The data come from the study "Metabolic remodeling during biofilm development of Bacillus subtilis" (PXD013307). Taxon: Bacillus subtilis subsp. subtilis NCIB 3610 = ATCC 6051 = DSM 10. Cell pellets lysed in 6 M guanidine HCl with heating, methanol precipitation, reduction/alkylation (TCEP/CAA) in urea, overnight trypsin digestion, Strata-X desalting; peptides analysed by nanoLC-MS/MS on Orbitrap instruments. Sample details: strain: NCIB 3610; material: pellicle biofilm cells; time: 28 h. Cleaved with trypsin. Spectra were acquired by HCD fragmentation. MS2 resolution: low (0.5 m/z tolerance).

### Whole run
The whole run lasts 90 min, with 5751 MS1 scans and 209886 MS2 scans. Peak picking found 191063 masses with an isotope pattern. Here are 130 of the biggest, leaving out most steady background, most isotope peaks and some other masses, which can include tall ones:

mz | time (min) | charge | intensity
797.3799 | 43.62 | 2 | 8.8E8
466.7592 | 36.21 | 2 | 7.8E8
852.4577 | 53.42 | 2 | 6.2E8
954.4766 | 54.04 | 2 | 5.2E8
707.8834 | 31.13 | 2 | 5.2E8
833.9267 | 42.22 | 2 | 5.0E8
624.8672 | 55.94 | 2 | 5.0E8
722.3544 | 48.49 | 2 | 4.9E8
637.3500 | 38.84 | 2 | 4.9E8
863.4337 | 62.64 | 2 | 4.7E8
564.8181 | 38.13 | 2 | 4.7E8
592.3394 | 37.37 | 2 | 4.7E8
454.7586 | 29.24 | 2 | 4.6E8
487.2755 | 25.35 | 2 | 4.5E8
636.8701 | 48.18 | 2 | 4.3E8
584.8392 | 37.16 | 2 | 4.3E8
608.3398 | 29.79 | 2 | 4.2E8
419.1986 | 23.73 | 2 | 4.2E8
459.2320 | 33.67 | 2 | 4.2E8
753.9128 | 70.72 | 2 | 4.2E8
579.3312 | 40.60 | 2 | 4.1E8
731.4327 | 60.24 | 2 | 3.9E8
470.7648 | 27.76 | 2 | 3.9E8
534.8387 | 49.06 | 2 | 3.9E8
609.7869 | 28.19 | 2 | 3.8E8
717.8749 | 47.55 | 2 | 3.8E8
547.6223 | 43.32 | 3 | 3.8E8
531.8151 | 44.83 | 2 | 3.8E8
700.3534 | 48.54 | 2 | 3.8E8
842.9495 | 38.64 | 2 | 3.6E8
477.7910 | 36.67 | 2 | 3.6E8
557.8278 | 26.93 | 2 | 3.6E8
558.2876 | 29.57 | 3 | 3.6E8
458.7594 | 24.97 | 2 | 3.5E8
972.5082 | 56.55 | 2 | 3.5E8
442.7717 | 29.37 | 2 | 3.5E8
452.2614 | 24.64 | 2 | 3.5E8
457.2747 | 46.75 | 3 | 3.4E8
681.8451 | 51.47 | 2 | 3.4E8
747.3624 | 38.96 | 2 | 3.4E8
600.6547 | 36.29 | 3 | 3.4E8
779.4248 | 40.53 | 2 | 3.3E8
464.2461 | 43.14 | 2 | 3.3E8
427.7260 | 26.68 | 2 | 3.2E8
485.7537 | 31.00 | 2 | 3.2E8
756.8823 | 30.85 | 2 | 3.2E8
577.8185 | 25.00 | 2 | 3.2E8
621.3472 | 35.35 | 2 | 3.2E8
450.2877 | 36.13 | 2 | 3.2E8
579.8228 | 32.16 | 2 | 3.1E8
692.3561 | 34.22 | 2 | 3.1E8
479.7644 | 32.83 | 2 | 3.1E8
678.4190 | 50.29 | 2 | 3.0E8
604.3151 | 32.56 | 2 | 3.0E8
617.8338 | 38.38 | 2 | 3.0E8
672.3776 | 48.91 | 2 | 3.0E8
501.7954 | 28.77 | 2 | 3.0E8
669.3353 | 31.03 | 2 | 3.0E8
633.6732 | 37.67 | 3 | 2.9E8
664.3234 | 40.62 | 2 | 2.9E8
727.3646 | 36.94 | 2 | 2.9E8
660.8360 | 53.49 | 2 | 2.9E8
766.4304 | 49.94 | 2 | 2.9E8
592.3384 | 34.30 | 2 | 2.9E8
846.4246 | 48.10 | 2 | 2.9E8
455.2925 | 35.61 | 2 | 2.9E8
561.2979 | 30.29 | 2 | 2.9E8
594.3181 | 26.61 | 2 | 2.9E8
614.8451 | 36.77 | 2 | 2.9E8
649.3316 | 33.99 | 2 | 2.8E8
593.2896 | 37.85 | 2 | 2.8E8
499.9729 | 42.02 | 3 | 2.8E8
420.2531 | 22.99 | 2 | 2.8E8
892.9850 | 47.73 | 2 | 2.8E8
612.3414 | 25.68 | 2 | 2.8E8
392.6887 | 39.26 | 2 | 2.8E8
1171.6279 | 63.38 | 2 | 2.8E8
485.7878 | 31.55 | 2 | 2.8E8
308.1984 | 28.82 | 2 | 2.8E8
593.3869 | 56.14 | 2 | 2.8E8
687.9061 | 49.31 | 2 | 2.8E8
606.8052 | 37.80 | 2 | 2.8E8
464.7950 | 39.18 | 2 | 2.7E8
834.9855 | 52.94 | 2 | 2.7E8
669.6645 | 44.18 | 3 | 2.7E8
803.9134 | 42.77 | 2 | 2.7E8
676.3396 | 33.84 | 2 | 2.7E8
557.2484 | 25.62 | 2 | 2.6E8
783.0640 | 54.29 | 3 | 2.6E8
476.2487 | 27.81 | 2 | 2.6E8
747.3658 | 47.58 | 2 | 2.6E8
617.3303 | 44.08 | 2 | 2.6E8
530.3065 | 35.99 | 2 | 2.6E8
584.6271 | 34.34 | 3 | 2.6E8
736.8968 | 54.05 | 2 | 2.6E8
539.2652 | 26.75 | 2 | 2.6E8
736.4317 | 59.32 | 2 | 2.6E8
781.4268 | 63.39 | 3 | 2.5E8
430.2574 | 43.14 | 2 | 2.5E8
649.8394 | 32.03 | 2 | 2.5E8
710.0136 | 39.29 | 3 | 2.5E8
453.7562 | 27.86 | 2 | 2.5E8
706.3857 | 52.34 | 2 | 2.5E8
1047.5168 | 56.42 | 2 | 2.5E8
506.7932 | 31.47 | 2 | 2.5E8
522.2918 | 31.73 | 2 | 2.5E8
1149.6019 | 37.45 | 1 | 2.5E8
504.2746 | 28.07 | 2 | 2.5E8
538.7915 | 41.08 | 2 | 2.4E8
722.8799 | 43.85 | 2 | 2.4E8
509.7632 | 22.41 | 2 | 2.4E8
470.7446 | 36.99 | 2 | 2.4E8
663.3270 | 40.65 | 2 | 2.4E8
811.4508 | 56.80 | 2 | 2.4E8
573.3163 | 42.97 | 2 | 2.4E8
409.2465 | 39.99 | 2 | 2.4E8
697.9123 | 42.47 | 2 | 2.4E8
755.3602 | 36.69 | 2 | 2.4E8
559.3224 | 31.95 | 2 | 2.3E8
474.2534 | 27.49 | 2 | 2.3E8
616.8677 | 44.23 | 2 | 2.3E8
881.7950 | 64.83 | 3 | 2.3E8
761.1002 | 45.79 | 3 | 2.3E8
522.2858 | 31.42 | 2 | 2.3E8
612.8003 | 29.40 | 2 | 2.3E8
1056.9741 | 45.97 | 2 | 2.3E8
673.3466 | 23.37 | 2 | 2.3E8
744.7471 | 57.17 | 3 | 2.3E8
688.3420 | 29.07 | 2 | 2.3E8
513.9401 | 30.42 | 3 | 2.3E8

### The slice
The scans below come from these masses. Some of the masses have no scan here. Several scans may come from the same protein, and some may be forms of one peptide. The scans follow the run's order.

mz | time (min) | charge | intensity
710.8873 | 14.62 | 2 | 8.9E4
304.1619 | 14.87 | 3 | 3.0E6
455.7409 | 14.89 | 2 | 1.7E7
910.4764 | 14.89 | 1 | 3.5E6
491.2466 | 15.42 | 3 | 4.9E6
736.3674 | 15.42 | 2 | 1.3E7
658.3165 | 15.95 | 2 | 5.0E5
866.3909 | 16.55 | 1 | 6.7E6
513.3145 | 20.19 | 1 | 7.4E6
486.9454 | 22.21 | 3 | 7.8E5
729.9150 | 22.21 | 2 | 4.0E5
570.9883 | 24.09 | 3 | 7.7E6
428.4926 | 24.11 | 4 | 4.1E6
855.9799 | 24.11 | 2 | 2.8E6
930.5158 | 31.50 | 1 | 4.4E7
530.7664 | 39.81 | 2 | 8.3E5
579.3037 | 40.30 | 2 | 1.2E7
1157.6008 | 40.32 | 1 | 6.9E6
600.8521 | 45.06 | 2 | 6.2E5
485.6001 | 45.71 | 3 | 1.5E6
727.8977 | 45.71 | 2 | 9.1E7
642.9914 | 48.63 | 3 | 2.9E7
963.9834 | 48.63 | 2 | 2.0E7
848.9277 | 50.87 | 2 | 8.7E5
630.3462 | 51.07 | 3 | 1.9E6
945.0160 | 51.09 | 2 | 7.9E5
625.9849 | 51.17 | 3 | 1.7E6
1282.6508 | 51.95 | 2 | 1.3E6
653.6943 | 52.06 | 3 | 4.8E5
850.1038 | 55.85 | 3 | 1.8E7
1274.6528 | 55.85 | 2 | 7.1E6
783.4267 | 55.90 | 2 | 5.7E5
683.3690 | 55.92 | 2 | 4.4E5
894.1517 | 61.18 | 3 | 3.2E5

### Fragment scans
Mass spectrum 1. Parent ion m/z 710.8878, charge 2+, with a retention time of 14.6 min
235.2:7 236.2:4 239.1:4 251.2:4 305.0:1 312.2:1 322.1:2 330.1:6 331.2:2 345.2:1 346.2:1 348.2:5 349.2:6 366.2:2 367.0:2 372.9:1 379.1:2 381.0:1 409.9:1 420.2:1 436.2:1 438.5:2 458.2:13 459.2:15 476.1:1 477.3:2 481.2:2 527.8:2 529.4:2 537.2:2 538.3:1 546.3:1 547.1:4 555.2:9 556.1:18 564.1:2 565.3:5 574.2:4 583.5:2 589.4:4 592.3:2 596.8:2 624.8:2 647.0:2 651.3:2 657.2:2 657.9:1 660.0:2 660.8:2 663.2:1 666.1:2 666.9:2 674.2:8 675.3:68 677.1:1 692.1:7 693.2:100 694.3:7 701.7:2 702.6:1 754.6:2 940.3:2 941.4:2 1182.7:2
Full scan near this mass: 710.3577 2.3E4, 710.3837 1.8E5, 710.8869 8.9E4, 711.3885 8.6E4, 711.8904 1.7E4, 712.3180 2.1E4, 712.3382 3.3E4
Plausible peptides:
#1 THNQSVPKREPK | 90%
Matched peaks:
239.1	b2
754.6	y6
1182.7	y10

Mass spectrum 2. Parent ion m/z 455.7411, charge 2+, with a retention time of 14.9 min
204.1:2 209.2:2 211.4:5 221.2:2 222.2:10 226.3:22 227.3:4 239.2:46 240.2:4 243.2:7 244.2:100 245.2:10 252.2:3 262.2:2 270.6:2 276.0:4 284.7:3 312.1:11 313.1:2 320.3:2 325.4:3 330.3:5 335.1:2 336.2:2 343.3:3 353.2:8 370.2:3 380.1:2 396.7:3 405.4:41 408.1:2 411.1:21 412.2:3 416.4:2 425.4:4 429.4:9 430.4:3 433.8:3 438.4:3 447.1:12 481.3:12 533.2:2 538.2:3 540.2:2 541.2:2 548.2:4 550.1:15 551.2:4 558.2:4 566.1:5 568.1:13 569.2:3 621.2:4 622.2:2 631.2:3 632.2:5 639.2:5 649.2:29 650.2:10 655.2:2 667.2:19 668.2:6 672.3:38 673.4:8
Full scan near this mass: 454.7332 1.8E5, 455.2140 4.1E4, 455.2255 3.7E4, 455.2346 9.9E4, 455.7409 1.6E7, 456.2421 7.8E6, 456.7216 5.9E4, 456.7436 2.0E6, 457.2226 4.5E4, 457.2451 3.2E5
Against scan 1, this peptide measures about 510.29 Da lighter. Recurring here: that scan's b2. Shifted by that mass: that scan's y6 to 244.2 (y2 here), y10 to 672.3 (y6 here).
Plausible peptides:
#1 THNQSVPK | 99%
Matched peaks:
221.2	b2-H2O
226.3	y2-H2O
239.2	b2
244.2	y2
335.1	b3-H2O
343.3	y3
353.2	b3
405.4	y7²⁺
447.1	precursor-H2O²⁺
481.3	b4
672.3	y6
673.4	y6 M+1

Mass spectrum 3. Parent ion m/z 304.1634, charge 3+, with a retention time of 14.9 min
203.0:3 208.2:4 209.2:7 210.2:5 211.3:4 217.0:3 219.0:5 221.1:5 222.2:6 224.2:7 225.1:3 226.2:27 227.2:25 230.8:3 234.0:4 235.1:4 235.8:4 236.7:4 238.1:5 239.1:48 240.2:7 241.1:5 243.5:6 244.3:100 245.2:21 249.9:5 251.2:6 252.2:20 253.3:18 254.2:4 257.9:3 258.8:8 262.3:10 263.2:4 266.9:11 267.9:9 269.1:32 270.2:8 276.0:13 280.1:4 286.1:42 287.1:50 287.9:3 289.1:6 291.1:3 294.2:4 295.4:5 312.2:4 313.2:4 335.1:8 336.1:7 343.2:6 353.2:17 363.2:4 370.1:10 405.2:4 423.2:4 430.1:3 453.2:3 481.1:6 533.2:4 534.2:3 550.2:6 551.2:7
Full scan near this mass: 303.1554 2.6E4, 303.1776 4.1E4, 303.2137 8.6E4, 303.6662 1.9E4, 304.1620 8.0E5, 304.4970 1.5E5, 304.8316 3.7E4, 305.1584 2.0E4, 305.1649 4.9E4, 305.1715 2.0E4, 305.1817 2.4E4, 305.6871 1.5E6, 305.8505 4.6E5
Same neutral mass as scan 2, in a different charge state and at about the same time. Shared peaks include scan 2's b2, b3, y2 and y3.
Plausible peptides:
#1 THNQSVPK | 99%
Matched peaks:
226.2	y2-H2O
239.1	b2
244.3	y2
343.2	y3
353.2	b3

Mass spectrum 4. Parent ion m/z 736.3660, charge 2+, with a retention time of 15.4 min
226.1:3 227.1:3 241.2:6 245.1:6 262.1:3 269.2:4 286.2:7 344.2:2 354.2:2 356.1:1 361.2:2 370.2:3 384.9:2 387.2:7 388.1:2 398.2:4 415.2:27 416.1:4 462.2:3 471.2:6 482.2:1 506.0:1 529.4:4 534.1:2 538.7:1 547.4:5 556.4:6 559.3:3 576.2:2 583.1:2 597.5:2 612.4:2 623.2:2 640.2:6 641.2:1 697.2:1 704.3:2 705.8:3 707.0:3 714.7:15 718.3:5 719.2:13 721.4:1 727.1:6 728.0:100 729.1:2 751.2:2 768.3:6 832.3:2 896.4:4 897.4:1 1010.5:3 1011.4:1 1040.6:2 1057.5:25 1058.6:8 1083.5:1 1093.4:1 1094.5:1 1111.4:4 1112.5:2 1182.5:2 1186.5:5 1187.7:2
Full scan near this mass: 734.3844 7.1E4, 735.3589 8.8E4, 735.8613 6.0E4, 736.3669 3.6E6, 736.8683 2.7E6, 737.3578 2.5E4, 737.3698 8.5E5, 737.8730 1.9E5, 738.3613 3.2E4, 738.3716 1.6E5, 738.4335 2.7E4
Plausible peptides:
#1 REEPQQQNTVSR | 99%
Matched peaks:
245.1	y2-NH3
262.1	y2
269.2	b2-NH3
286.2	b2
344.2	y3-NH3
361.2	y3
387.2	a3
398.2	b3-NH3
415.2	b3
416.1	b3 M+1
462.2	y4
529.4	y9²⁺
559.3	y5-NH3
576.2	y5
640.2	b5
641.2	b5 M+1
704.3	y6
768.3	b6
832.3	y7
896.4	b7
897.4	b7 M+1
1010.5	b8
1011.4	b8 M+1
1057.5	y9
1058.6	y9 M+1
1111.4	b9
1112.5	b9 M+1
1186.5	y10
1187.7	y10 M+1

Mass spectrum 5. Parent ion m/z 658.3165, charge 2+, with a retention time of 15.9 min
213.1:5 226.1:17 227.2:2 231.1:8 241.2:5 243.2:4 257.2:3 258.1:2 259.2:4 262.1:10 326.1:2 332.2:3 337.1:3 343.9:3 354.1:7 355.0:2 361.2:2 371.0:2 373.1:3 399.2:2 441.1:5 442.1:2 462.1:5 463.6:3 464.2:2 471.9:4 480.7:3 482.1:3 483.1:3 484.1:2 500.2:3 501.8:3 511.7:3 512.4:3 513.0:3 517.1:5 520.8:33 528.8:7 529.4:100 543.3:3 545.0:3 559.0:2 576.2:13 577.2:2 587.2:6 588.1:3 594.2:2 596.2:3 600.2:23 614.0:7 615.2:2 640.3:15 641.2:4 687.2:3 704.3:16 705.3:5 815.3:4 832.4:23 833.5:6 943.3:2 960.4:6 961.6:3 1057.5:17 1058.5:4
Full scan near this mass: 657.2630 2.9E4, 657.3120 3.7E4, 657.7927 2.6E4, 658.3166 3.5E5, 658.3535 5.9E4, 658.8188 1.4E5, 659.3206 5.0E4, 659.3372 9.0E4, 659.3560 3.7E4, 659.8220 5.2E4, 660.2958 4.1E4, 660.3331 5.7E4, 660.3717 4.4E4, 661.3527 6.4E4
Against scan 4, this peptide measures about 156.10 Da lighter. The peaks in common include that scan's y2, y3, y4, y5, y6, y7, y9 and y9²⁺.
Plausible peptides:
#1 EEPQQQNTVSR | 99%
Matched peaks:
231.1	a2
262.1	y2
361.2	y3
462.1	y4
529.4	y9²⁺
576.2	y5
577.2	y5 M+1
704.3	y6
705.3	y6 M+1
815.3	y7-NH3
832.4	y7
833.5	y7 M+1
960.4	y8
961.6	y8 M+1
1057.5	y9
1058.5	y9 M+1

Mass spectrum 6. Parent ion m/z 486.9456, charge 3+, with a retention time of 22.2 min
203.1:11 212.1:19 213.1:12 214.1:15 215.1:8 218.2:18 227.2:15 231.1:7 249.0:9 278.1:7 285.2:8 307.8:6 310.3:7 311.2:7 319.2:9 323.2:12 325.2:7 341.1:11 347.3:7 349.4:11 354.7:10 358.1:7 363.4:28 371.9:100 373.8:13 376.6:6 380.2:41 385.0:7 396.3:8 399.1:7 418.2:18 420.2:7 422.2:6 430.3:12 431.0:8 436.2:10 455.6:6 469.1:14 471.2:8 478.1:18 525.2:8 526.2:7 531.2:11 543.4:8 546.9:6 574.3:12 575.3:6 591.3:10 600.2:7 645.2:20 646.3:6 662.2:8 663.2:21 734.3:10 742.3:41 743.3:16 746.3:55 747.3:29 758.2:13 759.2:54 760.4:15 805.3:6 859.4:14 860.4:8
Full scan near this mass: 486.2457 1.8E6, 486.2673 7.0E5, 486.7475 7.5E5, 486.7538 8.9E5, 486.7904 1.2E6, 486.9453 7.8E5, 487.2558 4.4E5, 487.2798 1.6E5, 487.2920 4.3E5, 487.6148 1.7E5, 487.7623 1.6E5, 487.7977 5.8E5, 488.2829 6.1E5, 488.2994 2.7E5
Plausible peptides:
#1 KRQLQAAGGISAMK | 99%
Matched peaks:
278.1	y2
285.2	b2
349.4	y3
363.4	b6²⁺
396.3	b3-NH3
418.2	y4-H2O or b8-H2O²⁺
436.2	y4
531.2	y5-H2O
591.3	b12²⁺
663.2	y7
734.3	y8
805.3	y9

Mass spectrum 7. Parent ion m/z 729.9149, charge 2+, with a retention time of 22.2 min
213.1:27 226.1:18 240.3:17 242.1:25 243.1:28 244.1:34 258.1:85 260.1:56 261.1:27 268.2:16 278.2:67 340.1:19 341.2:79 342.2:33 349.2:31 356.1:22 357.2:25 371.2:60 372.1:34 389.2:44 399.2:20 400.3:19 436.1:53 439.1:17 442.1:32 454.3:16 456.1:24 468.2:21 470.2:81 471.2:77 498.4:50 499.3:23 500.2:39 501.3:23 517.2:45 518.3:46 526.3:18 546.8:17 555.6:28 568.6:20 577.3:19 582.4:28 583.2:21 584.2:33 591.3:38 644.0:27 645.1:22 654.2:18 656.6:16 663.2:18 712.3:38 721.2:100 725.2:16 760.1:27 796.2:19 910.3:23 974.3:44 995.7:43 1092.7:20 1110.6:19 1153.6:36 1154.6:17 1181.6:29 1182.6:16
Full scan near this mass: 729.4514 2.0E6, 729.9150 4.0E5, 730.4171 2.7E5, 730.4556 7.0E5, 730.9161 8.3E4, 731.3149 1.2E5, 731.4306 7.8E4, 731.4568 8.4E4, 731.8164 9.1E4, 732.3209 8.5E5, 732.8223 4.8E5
The same neutral mass as scan 6, in a different charge state and at about the same time. The peaks in common include scan 6's y2, y3, y4 and y7.
Plausible peptides:
#1 KRQLQAAGGISAMK | 99%
Matched peaks:
260.1	y2-H2O
268.2	b2-NH3
278.2	y2
349.2	y3
436.1	y4
526.3	b4
654.2	b5
663.2	y7
721.2	precursor-H2O²⁺
725.2	b6
1092.7	b11-H2O
1110.6	b11
1181.6	b12
1182.6	b12 M+1

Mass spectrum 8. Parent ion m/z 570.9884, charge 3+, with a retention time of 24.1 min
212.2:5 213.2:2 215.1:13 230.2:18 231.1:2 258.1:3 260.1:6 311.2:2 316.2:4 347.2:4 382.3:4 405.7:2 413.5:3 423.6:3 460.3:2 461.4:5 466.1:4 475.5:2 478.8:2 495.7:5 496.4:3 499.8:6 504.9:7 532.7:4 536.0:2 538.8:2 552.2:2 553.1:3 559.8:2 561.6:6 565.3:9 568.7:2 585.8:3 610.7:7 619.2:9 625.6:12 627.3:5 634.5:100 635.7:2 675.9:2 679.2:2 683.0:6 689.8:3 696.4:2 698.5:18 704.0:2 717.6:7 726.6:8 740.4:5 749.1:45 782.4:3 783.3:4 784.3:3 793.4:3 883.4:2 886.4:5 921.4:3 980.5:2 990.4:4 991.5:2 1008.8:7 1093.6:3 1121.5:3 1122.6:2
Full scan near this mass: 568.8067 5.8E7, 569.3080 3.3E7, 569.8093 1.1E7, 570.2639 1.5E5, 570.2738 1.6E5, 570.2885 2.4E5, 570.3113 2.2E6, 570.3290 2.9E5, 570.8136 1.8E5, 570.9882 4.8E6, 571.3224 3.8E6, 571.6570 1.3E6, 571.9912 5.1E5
Plausible peptides:
#1 DVTKPQRPSLNQSIK | 99%
Matched peaks:
215.1	b2
260.1	y2
316.2	b3
347.2	y3
565.3	precursor-H2O³⁺
585.8	y10²⁺
619.2	b11²⁺
625.6	y11-H2O²⁺ or y11-NH3²⁺
634.5	y11²⁺
683.0	b12²⁺
698.5	y12²⁺
726.6	b13²⁺
749.1	y13²⁺
886.4	y8

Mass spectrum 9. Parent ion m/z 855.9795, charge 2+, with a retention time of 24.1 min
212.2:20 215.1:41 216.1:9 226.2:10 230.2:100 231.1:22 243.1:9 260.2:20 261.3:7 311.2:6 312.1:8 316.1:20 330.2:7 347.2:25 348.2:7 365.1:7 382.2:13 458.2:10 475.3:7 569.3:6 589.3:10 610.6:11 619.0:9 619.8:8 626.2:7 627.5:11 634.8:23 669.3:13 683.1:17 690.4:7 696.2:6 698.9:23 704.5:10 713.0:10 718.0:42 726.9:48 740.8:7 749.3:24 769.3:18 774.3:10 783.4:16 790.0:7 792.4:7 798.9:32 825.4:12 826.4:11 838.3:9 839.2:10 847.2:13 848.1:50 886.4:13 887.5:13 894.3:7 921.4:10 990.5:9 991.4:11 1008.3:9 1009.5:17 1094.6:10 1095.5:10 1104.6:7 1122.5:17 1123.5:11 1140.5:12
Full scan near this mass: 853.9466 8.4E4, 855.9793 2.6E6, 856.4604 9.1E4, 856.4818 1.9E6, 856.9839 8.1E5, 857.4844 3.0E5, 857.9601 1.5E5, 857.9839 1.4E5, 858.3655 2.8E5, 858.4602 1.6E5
The same neutral mass as scan 8, in a different charge state and at about the same time. Shared peaks include scan 8's b2, b3, y2, y3 and y8.
Plausible peptides:
#1 DVTKPQRPSLNQSIK | 99%
Matched peaks:
215.1	b2
243.1	y2-NH3
260.2	y2
316.1	b3
330.2	y3-NH3
347.2	y3
458.2	y4-NH3
475.3	y4
589.3	y5
669.3	b6
798.9	y14²⁺
825.4	b7
847.2	precursor-H2O²⁺
886.4	y8
991.4	b9-H2O
1009.5	b9
1094.6	a10
1104.6	b10-H2O
1122.5	b10
1123.5	b10 M+1

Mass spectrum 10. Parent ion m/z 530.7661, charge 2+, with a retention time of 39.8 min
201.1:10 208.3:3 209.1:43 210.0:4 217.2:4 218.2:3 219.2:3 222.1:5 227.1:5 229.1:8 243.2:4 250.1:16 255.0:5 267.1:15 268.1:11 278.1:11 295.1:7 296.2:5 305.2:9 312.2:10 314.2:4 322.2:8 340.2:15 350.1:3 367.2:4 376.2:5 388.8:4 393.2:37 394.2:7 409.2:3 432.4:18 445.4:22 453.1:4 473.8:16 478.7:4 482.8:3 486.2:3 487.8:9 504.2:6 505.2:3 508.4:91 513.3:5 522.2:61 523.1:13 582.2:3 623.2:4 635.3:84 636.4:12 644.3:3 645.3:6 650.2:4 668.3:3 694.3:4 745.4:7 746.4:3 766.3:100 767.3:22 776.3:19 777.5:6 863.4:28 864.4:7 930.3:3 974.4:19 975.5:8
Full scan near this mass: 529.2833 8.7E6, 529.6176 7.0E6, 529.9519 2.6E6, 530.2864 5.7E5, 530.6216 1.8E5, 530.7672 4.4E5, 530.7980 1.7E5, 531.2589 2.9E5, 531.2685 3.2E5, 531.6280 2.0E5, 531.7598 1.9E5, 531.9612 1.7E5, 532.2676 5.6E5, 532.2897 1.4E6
Plausible peptides:
#1 NT[-18.0106]PMLEAFR | 90%
Matched peaks:
267.1	a3
278.1	b3-NH3
295.1	b3
305.2	y2-NH3
322.2	y2
376.2	y3-NH3
393.2	y3
394.2	y3 M+1
409.2	b4-NH3
432.4	y7²⁺
473.8	y8²⁺
504.2	y4-H2O
522.2	y4
523.1	y4 M+1
635.3	y5
636.4	y5 M+1
650.2	b6-H2O
668.3	b6
766.3	y6
767.3	y6 M+1
863.4	y7
864.4	y7 M+1

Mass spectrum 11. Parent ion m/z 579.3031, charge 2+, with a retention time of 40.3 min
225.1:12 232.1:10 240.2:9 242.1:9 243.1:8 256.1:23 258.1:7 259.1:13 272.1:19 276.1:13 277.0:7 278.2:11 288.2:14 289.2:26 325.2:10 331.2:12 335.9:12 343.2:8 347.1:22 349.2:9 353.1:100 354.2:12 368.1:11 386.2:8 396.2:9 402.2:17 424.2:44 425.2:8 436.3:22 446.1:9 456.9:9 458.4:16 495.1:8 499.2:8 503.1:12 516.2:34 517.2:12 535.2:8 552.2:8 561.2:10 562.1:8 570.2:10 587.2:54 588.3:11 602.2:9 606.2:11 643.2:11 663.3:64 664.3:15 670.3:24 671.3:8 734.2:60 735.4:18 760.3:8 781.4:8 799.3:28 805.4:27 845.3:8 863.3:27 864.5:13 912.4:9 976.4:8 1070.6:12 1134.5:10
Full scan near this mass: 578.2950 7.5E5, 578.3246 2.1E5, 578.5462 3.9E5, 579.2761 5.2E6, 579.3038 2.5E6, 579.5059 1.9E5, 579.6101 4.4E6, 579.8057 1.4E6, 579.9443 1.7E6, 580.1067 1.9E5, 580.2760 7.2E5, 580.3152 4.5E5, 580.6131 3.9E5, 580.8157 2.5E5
Compared with scan 6, the neutral mass is about 301.22 Da lighter. Shared peaks include scan 6's y2, y3, y4, y7, y8 and y9.
Plausible peptides:
#1 [-17.0265]-QLQAAGGISAMK | 99%
Matched peaks:
225.1	b2
278.2	y2
325.2	a3
331.2	y3-H2O
349.2	y3
353.1	b3
354.2	b3 M+1
396.2	a4
424.2	b4
425.2	b4 M+1
436.3	y4
495.1	b5
535.2	b6-NH3
552.2	b6
570.2	precursor-H2O²⁺
606.2	y6
663.3	y7
664.3	y7 M+1
734.2	y8
735.4	y8 M+1
781.4	a9
805.4	y9
863.3	b10-NH3
864.5	b10-NH3 M+1

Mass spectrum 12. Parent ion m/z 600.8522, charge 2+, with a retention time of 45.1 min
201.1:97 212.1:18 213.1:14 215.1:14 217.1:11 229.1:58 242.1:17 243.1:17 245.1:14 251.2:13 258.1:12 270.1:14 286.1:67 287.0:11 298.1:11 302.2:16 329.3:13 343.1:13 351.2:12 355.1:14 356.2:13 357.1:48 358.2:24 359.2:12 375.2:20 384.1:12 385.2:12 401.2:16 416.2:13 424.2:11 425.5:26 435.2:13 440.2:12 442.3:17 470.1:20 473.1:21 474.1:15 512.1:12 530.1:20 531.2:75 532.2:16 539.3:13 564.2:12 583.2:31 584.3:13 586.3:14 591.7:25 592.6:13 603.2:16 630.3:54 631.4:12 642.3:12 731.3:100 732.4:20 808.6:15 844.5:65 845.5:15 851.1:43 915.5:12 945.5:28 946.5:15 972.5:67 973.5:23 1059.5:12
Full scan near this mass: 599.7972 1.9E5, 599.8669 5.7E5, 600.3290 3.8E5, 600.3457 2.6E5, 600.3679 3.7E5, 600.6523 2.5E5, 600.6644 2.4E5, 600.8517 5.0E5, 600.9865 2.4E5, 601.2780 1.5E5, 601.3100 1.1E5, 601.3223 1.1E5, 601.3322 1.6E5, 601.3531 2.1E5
Plausible peptides:
#1 DLGALTVGVVTR | 99%
Matched peaks:
201.1	a2
229.1	b2
258.1	a3 or y2-H2O
286.1	b3
357.1	b4
375.2	y3
442.3	a5
470.1	b5
531.2	y5
532.2	y5 M+1
591.7	precursor-H2O²⁺
630.3	y6
631.4	y6 M+1
642.3	a7
731.3	y7
732.4	y7 M+1
844.5	y8
845.5	y8 M+1
915.5	y9
972.5	y10
973.5	y10 M+1

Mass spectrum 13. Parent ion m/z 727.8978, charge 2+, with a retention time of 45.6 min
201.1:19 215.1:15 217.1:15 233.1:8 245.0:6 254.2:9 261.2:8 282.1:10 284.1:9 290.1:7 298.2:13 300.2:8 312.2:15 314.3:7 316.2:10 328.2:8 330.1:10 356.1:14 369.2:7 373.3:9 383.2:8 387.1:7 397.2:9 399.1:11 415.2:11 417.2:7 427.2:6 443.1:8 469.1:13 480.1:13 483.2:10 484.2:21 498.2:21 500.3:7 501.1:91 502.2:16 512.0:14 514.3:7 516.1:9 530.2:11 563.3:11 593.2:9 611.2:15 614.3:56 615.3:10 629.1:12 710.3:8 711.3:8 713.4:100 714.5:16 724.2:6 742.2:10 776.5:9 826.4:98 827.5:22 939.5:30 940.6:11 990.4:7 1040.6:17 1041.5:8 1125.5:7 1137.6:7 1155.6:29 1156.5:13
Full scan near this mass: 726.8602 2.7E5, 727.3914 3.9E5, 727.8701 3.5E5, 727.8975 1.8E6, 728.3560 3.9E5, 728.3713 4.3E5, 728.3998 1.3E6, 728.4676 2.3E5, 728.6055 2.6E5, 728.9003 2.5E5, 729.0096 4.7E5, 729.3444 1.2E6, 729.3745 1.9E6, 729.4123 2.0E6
Plausible peptides:
#1 EAVDTLIVIPNDR | 99%
Matched peaks:
201.1	b2
282.1	b3-H2O
290.1	y2
300.2	b3
397.2	b4-H2O
415.2	b4
483.2	y4-H2O
484.2	y4-NH3
498.2	b5-H2O
501.1	y4
502.2	y4 M+1
516.1	b5
611.2	b6-H2O
614.3	y5
615.3	y5 M+1
713.4	y6
714.5	y6 M+1
826.4	y7
827.5	y7 M+1
939.5	y8
940.6	y8 M+1
1040.6	y9
1041.5	y9 M+1
1137.6	y10-H2O
1155.6	y10
1156.5	y10 M+1

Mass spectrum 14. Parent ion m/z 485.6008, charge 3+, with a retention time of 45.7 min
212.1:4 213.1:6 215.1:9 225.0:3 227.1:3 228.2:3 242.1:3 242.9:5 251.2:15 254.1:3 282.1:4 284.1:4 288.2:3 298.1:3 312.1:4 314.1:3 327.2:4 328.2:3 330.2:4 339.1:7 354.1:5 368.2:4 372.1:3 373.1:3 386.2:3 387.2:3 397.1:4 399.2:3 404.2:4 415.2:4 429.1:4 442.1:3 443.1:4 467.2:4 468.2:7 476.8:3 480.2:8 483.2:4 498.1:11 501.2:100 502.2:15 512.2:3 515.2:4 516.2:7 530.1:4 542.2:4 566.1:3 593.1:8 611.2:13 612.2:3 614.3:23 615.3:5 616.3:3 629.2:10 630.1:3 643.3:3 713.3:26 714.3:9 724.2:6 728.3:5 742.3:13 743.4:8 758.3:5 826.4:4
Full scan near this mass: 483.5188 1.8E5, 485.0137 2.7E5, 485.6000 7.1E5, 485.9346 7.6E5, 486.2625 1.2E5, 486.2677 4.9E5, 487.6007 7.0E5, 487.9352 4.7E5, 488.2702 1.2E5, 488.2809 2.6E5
The same neutral mass as scan 13, at another charge and at about the same time. Shared peaks include scan 13's b4, b5, y4, y5, y6 and y7.
Plausible peptides:
#1 EAVDTLIVIPNDR | 99%
Matched peaks:
251.2	y4²⁺
282.1	b3-H2O
397.1	b4-H2O
404.2	y3
415.2	b4
483.2	y4-H2O
498.1	b5-H2O
501.2	y4
502.2	y4 M+1
516.2	b5
611.2	b6-H2O
612.2	b6-H2O M+1
614.3	y5
615.3	y5 M+1
629.2	b6
630.1	b6 M+1
713.3	y6
714.3	y6 M+1
742.3	b7
743.4	b7 M+1
826.4	y7

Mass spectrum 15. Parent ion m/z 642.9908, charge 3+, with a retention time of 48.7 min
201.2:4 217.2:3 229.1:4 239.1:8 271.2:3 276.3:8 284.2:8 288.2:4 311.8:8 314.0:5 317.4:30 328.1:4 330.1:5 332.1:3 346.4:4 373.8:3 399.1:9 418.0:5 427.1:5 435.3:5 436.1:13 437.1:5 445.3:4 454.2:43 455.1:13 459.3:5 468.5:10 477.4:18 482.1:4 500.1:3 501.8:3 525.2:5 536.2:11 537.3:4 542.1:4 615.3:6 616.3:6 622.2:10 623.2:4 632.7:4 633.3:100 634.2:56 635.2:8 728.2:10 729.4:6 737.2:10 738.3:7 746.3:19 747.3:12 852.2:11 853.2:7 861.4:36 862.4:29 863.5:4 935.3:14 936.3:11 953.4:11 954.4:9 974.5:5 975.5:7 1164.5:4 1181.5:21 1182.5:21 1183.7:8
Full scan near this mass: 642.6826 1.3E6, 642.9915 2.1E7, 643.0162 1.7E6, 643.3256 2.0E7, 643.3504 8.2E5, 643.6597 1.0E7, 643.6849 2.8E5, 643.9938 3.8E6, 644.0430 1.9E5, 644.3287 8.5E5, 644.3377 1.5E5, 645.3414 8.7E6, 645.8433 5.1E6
Plausible peptides:
#1 HTSQPADDTLDIPTFLR | 99%
Matched peaks:
239.1	b2
271.2	y2-NH3
276.3	b5²⁺
288.2	y2
317.4	y5²⁺
373.8	y6²⁺
435.3	y3
436.1	b4-H2O
454.2	b4
455.1	b4 M+1
468.5	b9-H2O²⁺ or b9-NH3²⁺
477.4	b9²⁺
536.2	y4
537.3	y4 M+1
615.3	y5-H2O
616.3	y5-NH3
622.2	b6
623.2	b6 M+1
633.3	y5
737.2	b7
746.3	y6
852.2	b8
853.2	b8 M+1
861.4	y7
935.3	b9-H2O
936.3	b9-H2O M+1
953.4	b9
954.4	b9 M+1
974.5	y8
1181.5	b11

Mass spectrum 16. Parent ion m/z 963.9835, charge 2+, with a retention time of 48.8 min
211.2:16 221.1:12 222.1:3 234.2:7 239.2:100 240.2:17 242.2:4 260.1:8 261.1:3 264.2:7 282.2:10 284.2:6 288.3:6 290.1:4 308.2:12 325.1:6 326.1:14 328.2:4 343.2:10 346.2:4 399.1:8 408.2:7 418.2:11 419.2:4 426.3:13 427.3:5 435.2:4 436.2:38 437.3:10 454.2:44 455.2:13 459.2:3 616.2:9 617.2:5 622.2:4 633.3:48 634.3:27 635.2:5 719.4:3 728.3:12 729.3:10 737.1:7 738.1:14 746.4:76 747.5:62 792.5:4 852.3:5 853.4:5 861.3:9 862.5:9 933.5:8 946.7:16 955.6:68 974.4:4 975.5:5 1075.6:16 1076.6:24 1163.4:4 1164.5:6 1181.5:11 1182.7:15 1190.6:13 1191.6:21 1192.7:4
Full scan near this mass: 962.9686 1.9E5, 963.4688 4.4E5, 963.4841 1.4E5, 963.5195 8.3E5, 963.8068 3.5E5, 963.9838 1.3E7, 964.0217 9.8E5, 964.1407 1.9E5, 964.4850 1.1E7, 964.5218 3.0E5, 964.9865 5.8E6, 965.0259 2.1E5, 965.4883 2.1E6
The same neutral mass as scan 15, at another charge and at about the same time. Shared peaks include scan 15's b8, b11, y2, y3, y5, y6, y7 and y8.
Plausible peptides:
#1 HTSQPADDTLDIPTFLR | 99%
Matched peaks:
211.2	a2
221.1	b2-H2O
239.2	b2
288.3	y2
308.2	b3-H2O
326.1	b3
418.2	y3-NH3
419.2	y3-NH3 M+1
426.3	a4
435.2	y3
436.2	b4-H2O
437.3	b4-H2O M+1
454.2	b4
455.2	b4 M+1
616.2	y5-NH3
622.2	b6
633.3	y5
719.4	b7-H2O
746.4	y6
852.3	b8
861.3	y7
974.4	y8
1075.6	y9
1163.4	b11-H2O
1164.5	b11-NH3
1181.5	b11
1190.6	y10

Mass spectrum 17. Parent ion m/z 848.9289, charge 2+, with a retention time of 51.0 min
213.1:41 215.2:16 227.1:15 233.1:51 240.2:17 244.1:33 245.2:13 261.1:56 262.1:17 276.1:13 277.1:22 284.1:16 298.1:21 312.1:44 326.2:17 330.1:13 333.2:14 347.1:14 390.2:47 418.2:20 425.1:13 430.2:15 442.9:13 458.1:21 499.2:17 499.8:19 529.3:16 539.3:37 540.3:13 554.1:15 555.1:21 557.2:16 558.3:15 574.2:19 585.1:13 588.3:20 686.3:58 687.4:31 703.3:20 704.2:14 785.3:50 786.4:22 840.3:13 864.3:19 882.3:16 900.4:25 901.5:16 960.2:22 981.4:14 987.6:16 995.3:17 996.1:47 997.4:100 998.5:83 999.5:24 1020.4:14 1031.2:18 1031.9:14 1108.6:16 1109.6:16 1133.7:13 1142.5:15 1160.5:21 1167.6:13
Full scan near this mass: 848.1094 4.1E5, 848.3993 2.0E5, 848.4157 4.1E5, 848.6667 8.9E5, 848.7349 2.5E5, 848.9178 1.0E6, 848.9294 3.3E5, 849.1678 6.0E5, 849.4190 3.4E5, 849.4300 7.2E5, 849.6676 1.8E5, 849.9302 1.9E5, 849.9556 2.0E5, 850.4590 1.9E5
Plausible peptides:
#1 M[+15.9949]LEFETNIDGLASIK | 99%
Matched peaks:
233.1	a2
261.1	b2
347.1	y3
390.2	b3
418.2	y4
588.3	y6
686.3	y7-NH3
687.4	y7-NH3 M+1
703.3	y7
864.3	b7-NH3
1160.5	y11

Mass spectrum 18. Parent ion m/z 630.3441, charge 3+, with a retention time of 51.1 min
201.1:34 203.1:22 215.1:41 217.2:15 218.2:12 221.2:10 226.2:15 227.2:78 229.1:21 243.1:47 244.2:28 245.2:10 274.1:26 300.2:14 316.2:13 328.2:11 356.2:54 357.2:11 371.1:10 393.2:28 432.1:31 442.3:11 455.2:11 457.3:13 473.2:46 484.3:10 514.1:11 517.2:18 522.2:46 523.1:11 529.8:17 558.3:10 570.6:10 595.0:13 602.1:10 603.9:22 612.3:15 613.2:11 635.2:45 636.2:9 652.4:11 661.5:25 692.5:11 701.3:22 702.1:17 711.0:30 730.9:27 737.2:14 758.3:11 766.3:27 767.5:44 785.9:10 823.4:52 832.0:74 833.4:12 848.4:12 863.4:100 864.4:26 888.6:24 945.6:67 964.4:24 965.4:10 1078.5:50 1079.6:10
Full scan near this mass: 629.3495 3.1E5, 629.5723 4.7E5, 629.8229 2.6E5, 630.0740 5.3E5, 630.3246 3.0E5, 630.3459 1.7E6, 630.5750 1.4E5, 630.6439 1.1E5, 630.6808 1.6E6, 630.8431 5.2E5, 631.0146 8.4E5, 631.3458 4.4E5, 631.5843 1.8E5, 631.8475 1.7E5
Against scan 10, this peptide measures about 828.49 Da heavier. The peaks in common include scan 10's y3, y4, y5, y6, y7 and y7²⁺.
Plausible peptides:
#1 ILEIVDKNTPMLEAFR | 99%
Matched peaks:
227.2	b2
328.2	a3
356.2	b3
357.2	b3 M+1
393.2	y3
432.1	y7²⁺
522.2	y4
523.1	y4 M+1
603.9	y10²⁺
635.2	y5
636.2	y5 M+1
661.5	y11²⁺
711.0	y12²⁺
766.3	y6
767.5	y13²⁺
832.0	y14²⁺
863.4	y7
864.4	y7 M+1
888.6	y15²⁺
964.4	y8
965.4	y8 M+1
1078.5	y9
1079.6	y9 M+1

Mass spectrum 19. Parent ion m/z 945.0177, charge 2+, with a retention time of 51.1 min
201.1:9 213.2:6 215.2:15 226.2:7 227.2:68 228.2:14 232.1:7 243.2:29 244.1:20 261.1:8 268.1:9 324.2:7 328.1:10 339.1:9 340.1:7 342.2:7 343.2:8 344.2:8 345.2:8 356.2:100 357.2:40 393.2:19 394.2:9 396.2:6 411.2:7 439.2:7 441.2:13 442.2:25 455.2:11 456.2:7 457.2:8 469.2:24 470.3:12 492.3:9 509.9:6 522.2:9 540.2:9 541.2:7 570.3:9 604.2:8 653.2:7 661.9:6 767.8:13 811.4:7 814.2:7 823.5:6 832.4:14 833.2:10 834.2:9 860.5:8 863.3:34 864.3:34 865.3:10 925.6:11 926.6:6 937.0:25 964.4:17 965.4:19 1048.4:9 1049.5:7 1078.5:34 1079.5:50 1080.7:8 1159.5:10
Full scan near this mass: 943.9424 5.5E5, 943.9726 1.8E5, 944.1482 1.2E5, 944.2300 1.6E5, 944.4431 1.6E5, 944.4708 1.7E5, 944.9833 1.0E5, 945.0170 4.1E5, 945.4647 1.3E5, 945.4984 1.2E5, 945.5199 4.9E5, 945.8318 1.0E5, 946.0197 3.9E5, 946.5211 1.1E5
The same neutral mass as scan 18, in a different charge state and at about the same time. Shared peaks include that scan's b2, b3, y3, y4, y7, y8 and y9.
Plausible peptides:
#1 ILEIVDKNTPMLEAFR | 99%
Matched peaks:
227.2	b2
328.1	a3
356.2	b3
393.2	y3
441.2	a4
469.2	b4
522.2	y4
540.2	a5 or y9²⁺
811.4	b7
863.3	y7
925.6	b8
926.6	b8 M+1
964.4	y8
1078.5	y9

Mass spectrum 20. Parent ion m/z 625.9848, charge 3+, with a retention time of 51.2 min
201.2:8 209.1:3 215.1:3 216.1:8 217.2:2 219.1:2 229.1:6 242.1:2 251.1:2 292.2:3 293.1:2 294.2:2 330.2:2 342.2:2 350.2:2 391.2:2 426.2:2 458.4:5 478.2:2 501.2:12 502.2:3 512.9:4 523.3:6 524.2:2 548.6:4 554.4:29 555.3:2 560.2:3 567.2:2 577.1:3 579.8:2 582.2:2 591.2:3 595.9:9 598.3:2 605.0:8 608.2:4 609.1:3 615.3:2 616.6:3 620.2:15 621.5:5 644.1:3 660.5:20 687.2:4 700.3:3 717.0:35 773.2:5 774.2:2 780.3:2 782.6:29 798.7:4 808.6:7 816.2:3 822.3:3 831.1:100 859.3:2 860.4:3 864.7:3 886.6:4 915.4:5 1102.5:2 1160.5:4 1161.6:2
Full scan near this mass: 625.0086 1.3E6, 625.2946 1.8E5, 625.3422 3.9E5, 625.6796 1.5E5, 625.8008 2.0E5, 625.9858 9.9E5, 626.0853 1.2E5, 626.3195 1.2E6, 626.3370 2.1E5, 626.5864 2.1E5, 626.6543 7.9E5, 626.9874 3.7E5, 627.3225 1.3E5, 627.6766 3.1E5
Plausible peptides:
#1 NTPMLEAFREADNVLR | 99%
Matched peaks:
216.1	b2
501.2	y4
502.2	y4 M+1
554.4	y14³⁺
560.2	y9²⁺
595.9	y10²⁺
598.3	y5-H2O
620.2	precursor-H2O³⁺
660.5	y11²⁺
687.2	y6
717.0	y12²⁺
782.6	y13²⁺
816.2	y7
831.1	y14²⁺

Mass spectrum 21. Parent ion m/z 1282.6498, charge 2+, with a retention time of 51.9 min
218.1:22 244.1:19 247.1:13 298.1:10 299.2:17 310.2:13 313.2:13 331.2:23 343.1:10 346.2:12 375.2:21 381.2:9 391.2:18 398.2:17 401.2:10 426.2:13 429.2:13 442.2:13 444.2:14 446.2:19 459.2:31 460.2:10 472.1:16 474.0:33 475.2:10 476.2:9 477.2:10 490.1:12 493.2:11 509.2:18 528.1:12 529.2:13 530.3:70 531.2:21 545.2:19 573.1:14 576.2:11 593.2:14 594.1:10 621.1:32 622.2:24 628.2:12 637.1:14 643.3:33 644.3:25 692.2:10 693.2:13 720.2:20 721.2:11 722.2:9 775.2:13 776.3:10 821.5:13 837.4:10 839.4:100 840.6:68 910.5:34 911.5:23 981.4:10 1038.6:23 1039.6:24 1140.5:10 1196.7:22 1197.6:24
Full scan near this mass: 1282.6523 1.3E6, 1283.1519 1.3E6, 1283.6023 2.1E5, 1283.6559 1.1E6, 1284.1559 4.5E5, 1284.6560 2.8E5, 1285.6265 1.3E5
Plausible peptides:
#1 GADMVFVTAGM[+15.9949]GGGTGTGAAPVIAQIAK | 65%
#2 GADM[+15.9949]VFVTAGMGGGTGTGAAPVIAQIAK | 35%
The doubt is over which residue is modified.
Matched peaks (top candidate):
218.1	y2
244.1	b3
313.2	y3-H2O
331.2	y3
375.2	b4
442.2	y4-NH3
446.2	a5
459.2	y4
460.2	y4 M+1
474.0	b5
475.2	b5 M+1
530.3	y5
531.2	y5 M+1
593.2	a6
621.1	b6
643.3	y6
692.2	a7
720.2	b7
721.2	b7 M+1
821.5	y8-H2O or b8
839.4	y8
840.6	y8 M+1
910.5	y9
911.5	y9 M+1
981.4	y10
1038.6	y11
1196.7	y13

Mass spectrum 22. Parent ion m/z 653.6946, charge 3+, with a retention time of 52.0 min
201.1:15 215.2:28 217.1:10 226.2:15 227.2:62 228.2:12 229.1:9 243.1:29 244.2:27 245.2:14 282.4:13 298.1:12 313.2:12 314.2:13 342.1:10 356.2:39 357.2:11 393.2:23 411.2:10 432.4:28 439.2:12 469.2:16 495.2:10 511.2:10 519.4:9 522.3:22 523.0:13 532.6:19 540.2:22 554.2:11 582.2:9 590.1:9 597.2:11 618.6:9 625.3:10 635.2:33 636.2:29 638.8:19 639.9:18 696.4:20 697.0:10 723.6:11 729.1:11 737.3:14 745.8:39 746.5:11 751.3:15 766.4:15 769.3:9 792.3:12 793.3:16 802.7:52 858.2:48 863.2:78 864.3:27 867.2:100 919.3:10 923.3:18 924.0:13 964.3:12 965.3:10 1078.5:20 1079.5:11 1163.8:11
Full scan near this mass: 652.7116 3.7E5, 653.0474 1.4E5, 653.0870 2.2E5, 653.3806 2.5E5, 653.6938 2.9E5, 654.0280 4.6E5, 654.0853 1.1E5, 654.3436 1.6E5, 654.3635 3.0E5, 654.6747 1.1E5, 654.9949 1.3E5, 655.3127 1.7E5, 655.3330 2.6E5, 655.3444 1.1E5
Relative to scan 19, the neutral mass is about 70.04 Da heavier. Shared peaks include scan 19's b2, b3, b4, y3, y4, y7 and y9.
Plausible peptides:
#1 ILEIVDK[+70.0419]NTPMLEAFR | 60%
Matched peaks:
227.2	b2
356.2	b3
357.2	b3 M+1
393.2	y3
432.4	y7²⁺ or b7-H2O²⁺
469.2	b4
522.3	y4
597.2	b10²⁺
635.2	y5
638.8	y10²⁺
696.4	y11²⁺
745.8	y12²⁺
766.4	y6
802.7	y13²⁺
863.2	y7
864.3	y7 M+1
867.2	y14²⁺
1078.5	y9
1079.5	y9 M+1

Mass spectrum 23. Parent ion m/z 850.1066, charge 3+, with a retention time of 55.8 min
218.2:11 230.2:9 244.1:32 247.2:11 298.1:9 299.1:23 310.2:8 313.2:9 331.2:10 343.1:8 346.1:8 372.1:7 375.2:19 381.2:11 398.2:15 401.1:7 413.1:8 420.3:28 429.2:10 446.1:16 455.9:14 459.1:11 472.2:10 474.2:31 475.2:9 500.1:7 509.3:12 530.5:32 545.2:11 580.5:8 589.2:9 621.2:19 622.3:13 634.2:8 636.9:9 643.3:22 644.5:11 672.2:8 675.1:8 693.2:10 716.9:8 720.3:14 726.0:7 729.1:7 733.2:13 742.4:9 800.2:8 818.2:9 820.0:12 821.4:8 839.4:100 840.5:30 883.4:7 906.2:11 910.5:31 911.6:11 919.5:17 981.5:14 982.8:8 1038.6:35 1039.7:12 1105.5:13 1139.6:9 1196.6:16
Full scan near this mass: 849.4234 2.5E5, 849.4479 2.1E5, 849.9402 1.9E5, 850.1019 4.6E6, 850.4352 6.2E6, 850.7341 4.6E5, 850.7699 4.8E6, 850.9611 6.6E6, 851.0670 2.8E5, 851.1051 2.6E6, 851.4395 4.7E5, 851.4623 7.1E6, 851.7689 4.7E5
Plausible peptides:
#1 GADMVFVTAGMGGGTGTGAAPVIAQIAK | 99%
Matched peaks:
218.2	y2
230.2	y4²⁺
244.1	b3
313.2	y3-H2O
331.2	y3
375.2	b4
420.3	y8²⁺
446.1	a5
455.9	y9²⁺
459.1	y4
474.2	b5
475.2	b5 M+1
530.5	y5
621.2	b6
643.3	y6
720.3	b7
726.0	y17-H2O²⁺
742.4	y7
820.0	b19²⁺ or y19-H2O²⁺
821.4	b8
839.4	y8
840.5	y8 M+1
910.5	y9
911.6	y9 M+1
981.5	y10
1038.6	y11
1039.7	y11 M+1
1139.6	y12
1196.6	y13

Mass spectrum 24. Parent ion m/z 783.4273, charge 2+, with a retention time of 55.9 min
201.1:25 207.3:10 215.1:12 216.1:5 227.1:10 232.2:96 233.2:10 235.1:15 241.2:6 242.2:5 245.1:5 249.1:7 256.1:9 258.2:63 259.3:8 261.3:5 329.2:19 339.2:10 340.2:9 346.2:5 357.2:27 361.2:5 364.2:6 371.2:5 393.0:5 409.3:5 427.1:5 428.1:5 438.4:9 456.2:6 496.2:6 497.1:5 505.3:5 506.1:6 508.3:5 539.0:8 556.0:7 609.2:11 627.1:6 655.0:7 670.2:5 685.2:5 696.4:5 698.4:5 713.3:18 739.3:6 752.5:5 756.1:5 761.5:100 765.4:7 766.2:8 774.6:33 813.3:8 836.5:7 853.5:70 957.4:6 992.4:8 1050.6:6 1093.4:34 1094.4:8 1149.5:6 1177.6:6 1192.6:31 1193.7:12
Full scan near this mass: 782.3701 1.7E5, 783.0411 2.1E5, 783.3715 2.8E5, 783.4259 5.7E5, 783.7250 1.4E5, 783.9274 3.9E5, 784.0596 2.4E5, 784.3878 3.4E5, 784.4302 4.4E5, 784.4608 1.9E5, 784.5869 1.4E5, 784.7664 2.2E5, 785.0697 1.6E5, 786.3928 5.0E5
Plausible peptides:
#1 TVGVVTRPFTFEGR | 99%
Matched peaks:
201.1	b2
215.1	y2-NH3
232.2	y2
258.2	b3
329.2	a4
339.2	b4-H2O
357.2	b4
361.2	y3
438.4	b5-H2O
456.2	b5
505.3	y8²⁺
508.3	y4
556.0	y9²⁺
609.2	y5
655.0	y11²⁺
696.4	b7-NH3
713.3	b7
739.3	y6-NH3
774.6	precursor-H2O²⁺
836.5	y7-NH3
853.5	y7
957.4	b9
1192.6	y10-NH3
1193.7	y10-NH3 M+1

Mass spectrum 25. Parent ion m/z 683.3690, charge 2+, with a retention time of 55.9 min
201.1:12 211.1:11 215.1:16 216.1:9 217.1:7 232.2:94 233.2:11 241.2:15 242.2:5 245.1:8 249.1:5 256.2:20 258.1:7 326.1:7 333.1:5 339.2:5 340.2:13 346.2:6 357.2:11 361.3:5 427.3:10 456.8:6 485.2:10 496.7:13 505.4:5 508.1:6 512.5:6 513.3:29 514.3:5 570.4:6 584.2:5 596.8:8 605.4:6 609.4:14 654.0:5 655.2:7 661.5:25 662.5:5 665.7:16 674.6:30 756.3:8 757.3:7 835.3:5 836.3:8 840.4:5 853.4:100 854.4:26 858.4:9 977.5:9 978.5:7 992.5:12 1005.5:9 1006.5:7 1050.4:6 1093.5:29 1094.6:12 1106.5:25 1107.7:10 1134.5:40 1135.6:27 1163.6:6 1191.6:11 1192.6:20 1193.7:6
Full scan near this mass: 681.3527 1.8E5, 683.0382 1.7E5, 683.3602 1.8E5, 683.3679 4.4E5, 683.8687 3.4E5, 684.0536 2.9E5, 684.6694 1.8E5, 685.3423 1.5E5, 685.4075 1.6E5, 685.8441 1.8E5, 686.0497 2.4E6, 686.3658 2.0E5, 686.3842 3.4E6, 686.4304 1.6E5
Against scan 24, the neutral mass is about 200.12 Da lighter. The two peak together, so the shorter may have broken off the longer in the ion source. Shared peaks include that scan's y2, y3, y4, y5, y7 and y8²⁺. Shifted by that mass: scan 24's b5 to 256.2 (b3 here), b7 to 513.3 (b5 here).
Plausible peptides:
#1 GVVTRPFTFEGR | 99%
Matched peaks:
215.1	y2-NH3
232.2	y2
256.2	b3
339.2	b4-H2O
340.2	b4-NH3
357.2	b4
361.3	y3
427.3	y7²⁺
485.2	a5
505.4	y8²⁺
508.1	y4
513.3	b5
514.3	b5 M+1
605.4	y10²⁺
609.4	y5
674.6	precursor-H2O²⁺
756.3	y6
836.3	y7-NH3
853.4	y7
854.4	y7 M+1
858.4	b8
977.5	a9
992.5	y8-NH3
1005.5	b9
1006.5	b9 M+1
1093.5	y9-NH3
1094.6	y9-NH3 M+1
1134.5	b10
1135.6	b10 M+1
1163.6	a11
1191.6	b11
1192.6	y10-NH3
1193.7	y10-NH3 M+1

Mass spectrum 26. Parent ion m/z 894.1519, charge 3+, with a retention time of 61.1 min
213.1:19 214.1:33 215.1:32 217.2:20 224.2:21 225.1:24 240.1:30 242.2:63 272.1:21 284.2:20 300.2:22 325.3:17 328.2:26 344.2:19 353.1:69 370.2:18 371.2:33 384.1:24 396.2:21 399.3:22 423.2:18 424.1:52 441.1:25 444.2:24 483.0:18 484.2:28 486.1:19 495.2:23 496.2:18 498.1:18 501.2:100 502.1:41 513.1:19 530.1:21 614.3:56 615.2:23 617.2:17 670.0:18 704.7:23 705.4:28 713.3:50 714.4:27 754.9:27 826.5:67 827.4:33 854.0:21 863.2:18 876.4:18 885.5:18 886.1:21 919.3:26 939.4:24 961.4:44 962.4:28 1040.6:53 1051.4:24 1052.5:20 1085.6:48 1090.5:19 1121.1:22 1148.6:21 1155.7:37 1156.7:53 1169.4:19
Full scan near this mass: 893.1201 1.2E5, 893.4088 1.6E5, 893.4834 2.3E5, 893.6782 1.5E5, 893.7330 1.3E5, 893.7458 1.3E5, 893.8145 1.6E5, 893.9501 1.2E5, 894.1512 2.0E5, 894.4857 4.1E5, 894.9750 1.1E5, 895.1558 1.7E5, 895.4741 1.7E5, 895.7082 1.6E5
Plausible peptides:
#1 QLQAAGGISAMK[+70.0419]EAVDTLIVIPNDR | 35%
Matched peaks:
214.1	a2
224.2	b2-H2O
225.1	b2-NH3
242.2	b2
272.1	y2-H2O
353.1	b3-NH3
370.2	b3
423.2	b4-H2O
495.2	b5-NH3
501.2	y4
502.1	y4 M+1
614.3	y5
615.2	y5 M+1
713.3	y6
714.4	y6 M+1
826.5	y7 or b9
939.4	y8
1040.6	y9
1090.5	b21²⁺
1121.1	y21²⁺
1155.7	y10

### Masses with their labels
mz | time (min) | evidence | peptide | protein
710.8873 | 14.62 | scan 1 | THNQSVPKREPK | ftsZ
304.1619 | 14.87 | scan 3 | THNQSVPK | ftsZ
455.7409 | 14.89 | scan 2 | THNQSVPK | ftsZ
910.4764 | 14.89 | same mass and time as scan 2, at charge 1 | THNQSVPK | ftsZ
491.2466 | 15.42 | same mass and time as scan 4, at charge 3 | REEPQQQNTVSR | ftsZ
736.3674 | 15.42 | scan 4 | REEPQQQNTVSR | ftsZ
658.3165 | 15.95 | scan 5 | EEPQQQNTVSR | ftsZ
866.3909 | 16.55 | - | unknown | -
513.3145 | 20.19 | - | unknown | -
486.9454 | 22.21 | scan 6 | KRQLQAAGGISAMK | ftsZ
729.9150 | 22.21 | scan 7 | KRQLQAAGGISAMK | ftsZ
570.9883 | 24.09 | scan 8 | DVTKPQRPSLNQSIK | ftsZ
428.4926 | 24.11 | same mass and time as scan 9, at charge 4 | DVTKPQRPSLNQSIK | ftsZ
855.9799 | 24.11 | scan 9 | DVTKPQRPSLNQSIK | ftsZ
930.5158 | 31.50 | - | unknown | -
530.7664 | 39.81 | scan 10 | NT[-18.0106]PMLEAFR | ftsZ
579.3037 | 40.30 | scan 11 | [-17.0265]-QLQAAGGISAMK | ftsZ
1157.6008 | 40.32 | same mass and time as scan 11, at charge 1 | [-17.0265]-QLQAAGGISAMK | ftsZ
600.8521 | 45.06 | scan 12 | DLGALTVGVVTR | ftsZ
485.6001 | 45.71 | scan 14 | EAVDTLIVIPNDR | ftsZ
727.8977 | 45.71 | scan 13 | EAVDTLIVIPNDR | ftsZ
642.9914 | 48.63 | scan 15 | HTSQPADDTLDIPTFLR | ftsZ
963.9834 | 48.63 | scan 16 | HTSQPADDTLDIPTFLR | ftsZ
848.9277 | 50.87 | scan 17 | M[+15.9949]LEFETNIDGLASIK | ftsZ
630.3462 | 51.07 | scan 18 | ILEIVDKNTPMLEAFR | ftsZ
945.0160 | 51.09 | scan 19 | ILEIVDKNTPMLEAFR | ftsZ
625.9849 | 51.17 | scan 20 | NTPMLEAFREADNVLR | ftsZ
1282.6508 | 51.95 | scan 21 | GADMVFVTAGM[+15.9949]GGGTGTGAAPVIAQIAK (site uncertain) | ftsZ
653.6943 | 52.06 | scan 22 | ILEIVDK[+70.0419]NTPMLEAFR (uncertain) | ftsZ, if the peptide is right
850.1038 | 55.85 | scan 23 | GADMVFVTAGMGGGTGTGAAPVIAQIAK | ftsZ
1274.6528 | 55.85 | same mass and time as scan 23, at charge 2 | GADMVFVTAGMGGGTGTGAAPVIAQIAK | ftsZ
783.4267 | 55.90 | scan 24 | TVGVVTRPFTFEGR | ftsZ
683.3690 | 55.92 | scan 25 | GVVTRPFTFEGR | ftsZ
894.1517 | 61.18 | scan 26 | QLQAAGGISAMK[+70.0419]EAVDTLIVIPNDR (only a guess) | ftsZ, if the peptide is right

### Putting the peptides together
- Scans 1, 2, 3, 4, 5, 6, 7, 8, 9, 10, 11, 12, 13, 14, 15, 16, 17, 18, 19, 20, 21, 23, 24 and 25: 17 peptides of Cell division protein FtsZ (ftsZ, P17865). These scans cover residues 1-15, 95-191 and 321-376 of its 382 residues. Scans 22 and 26 may belong here too.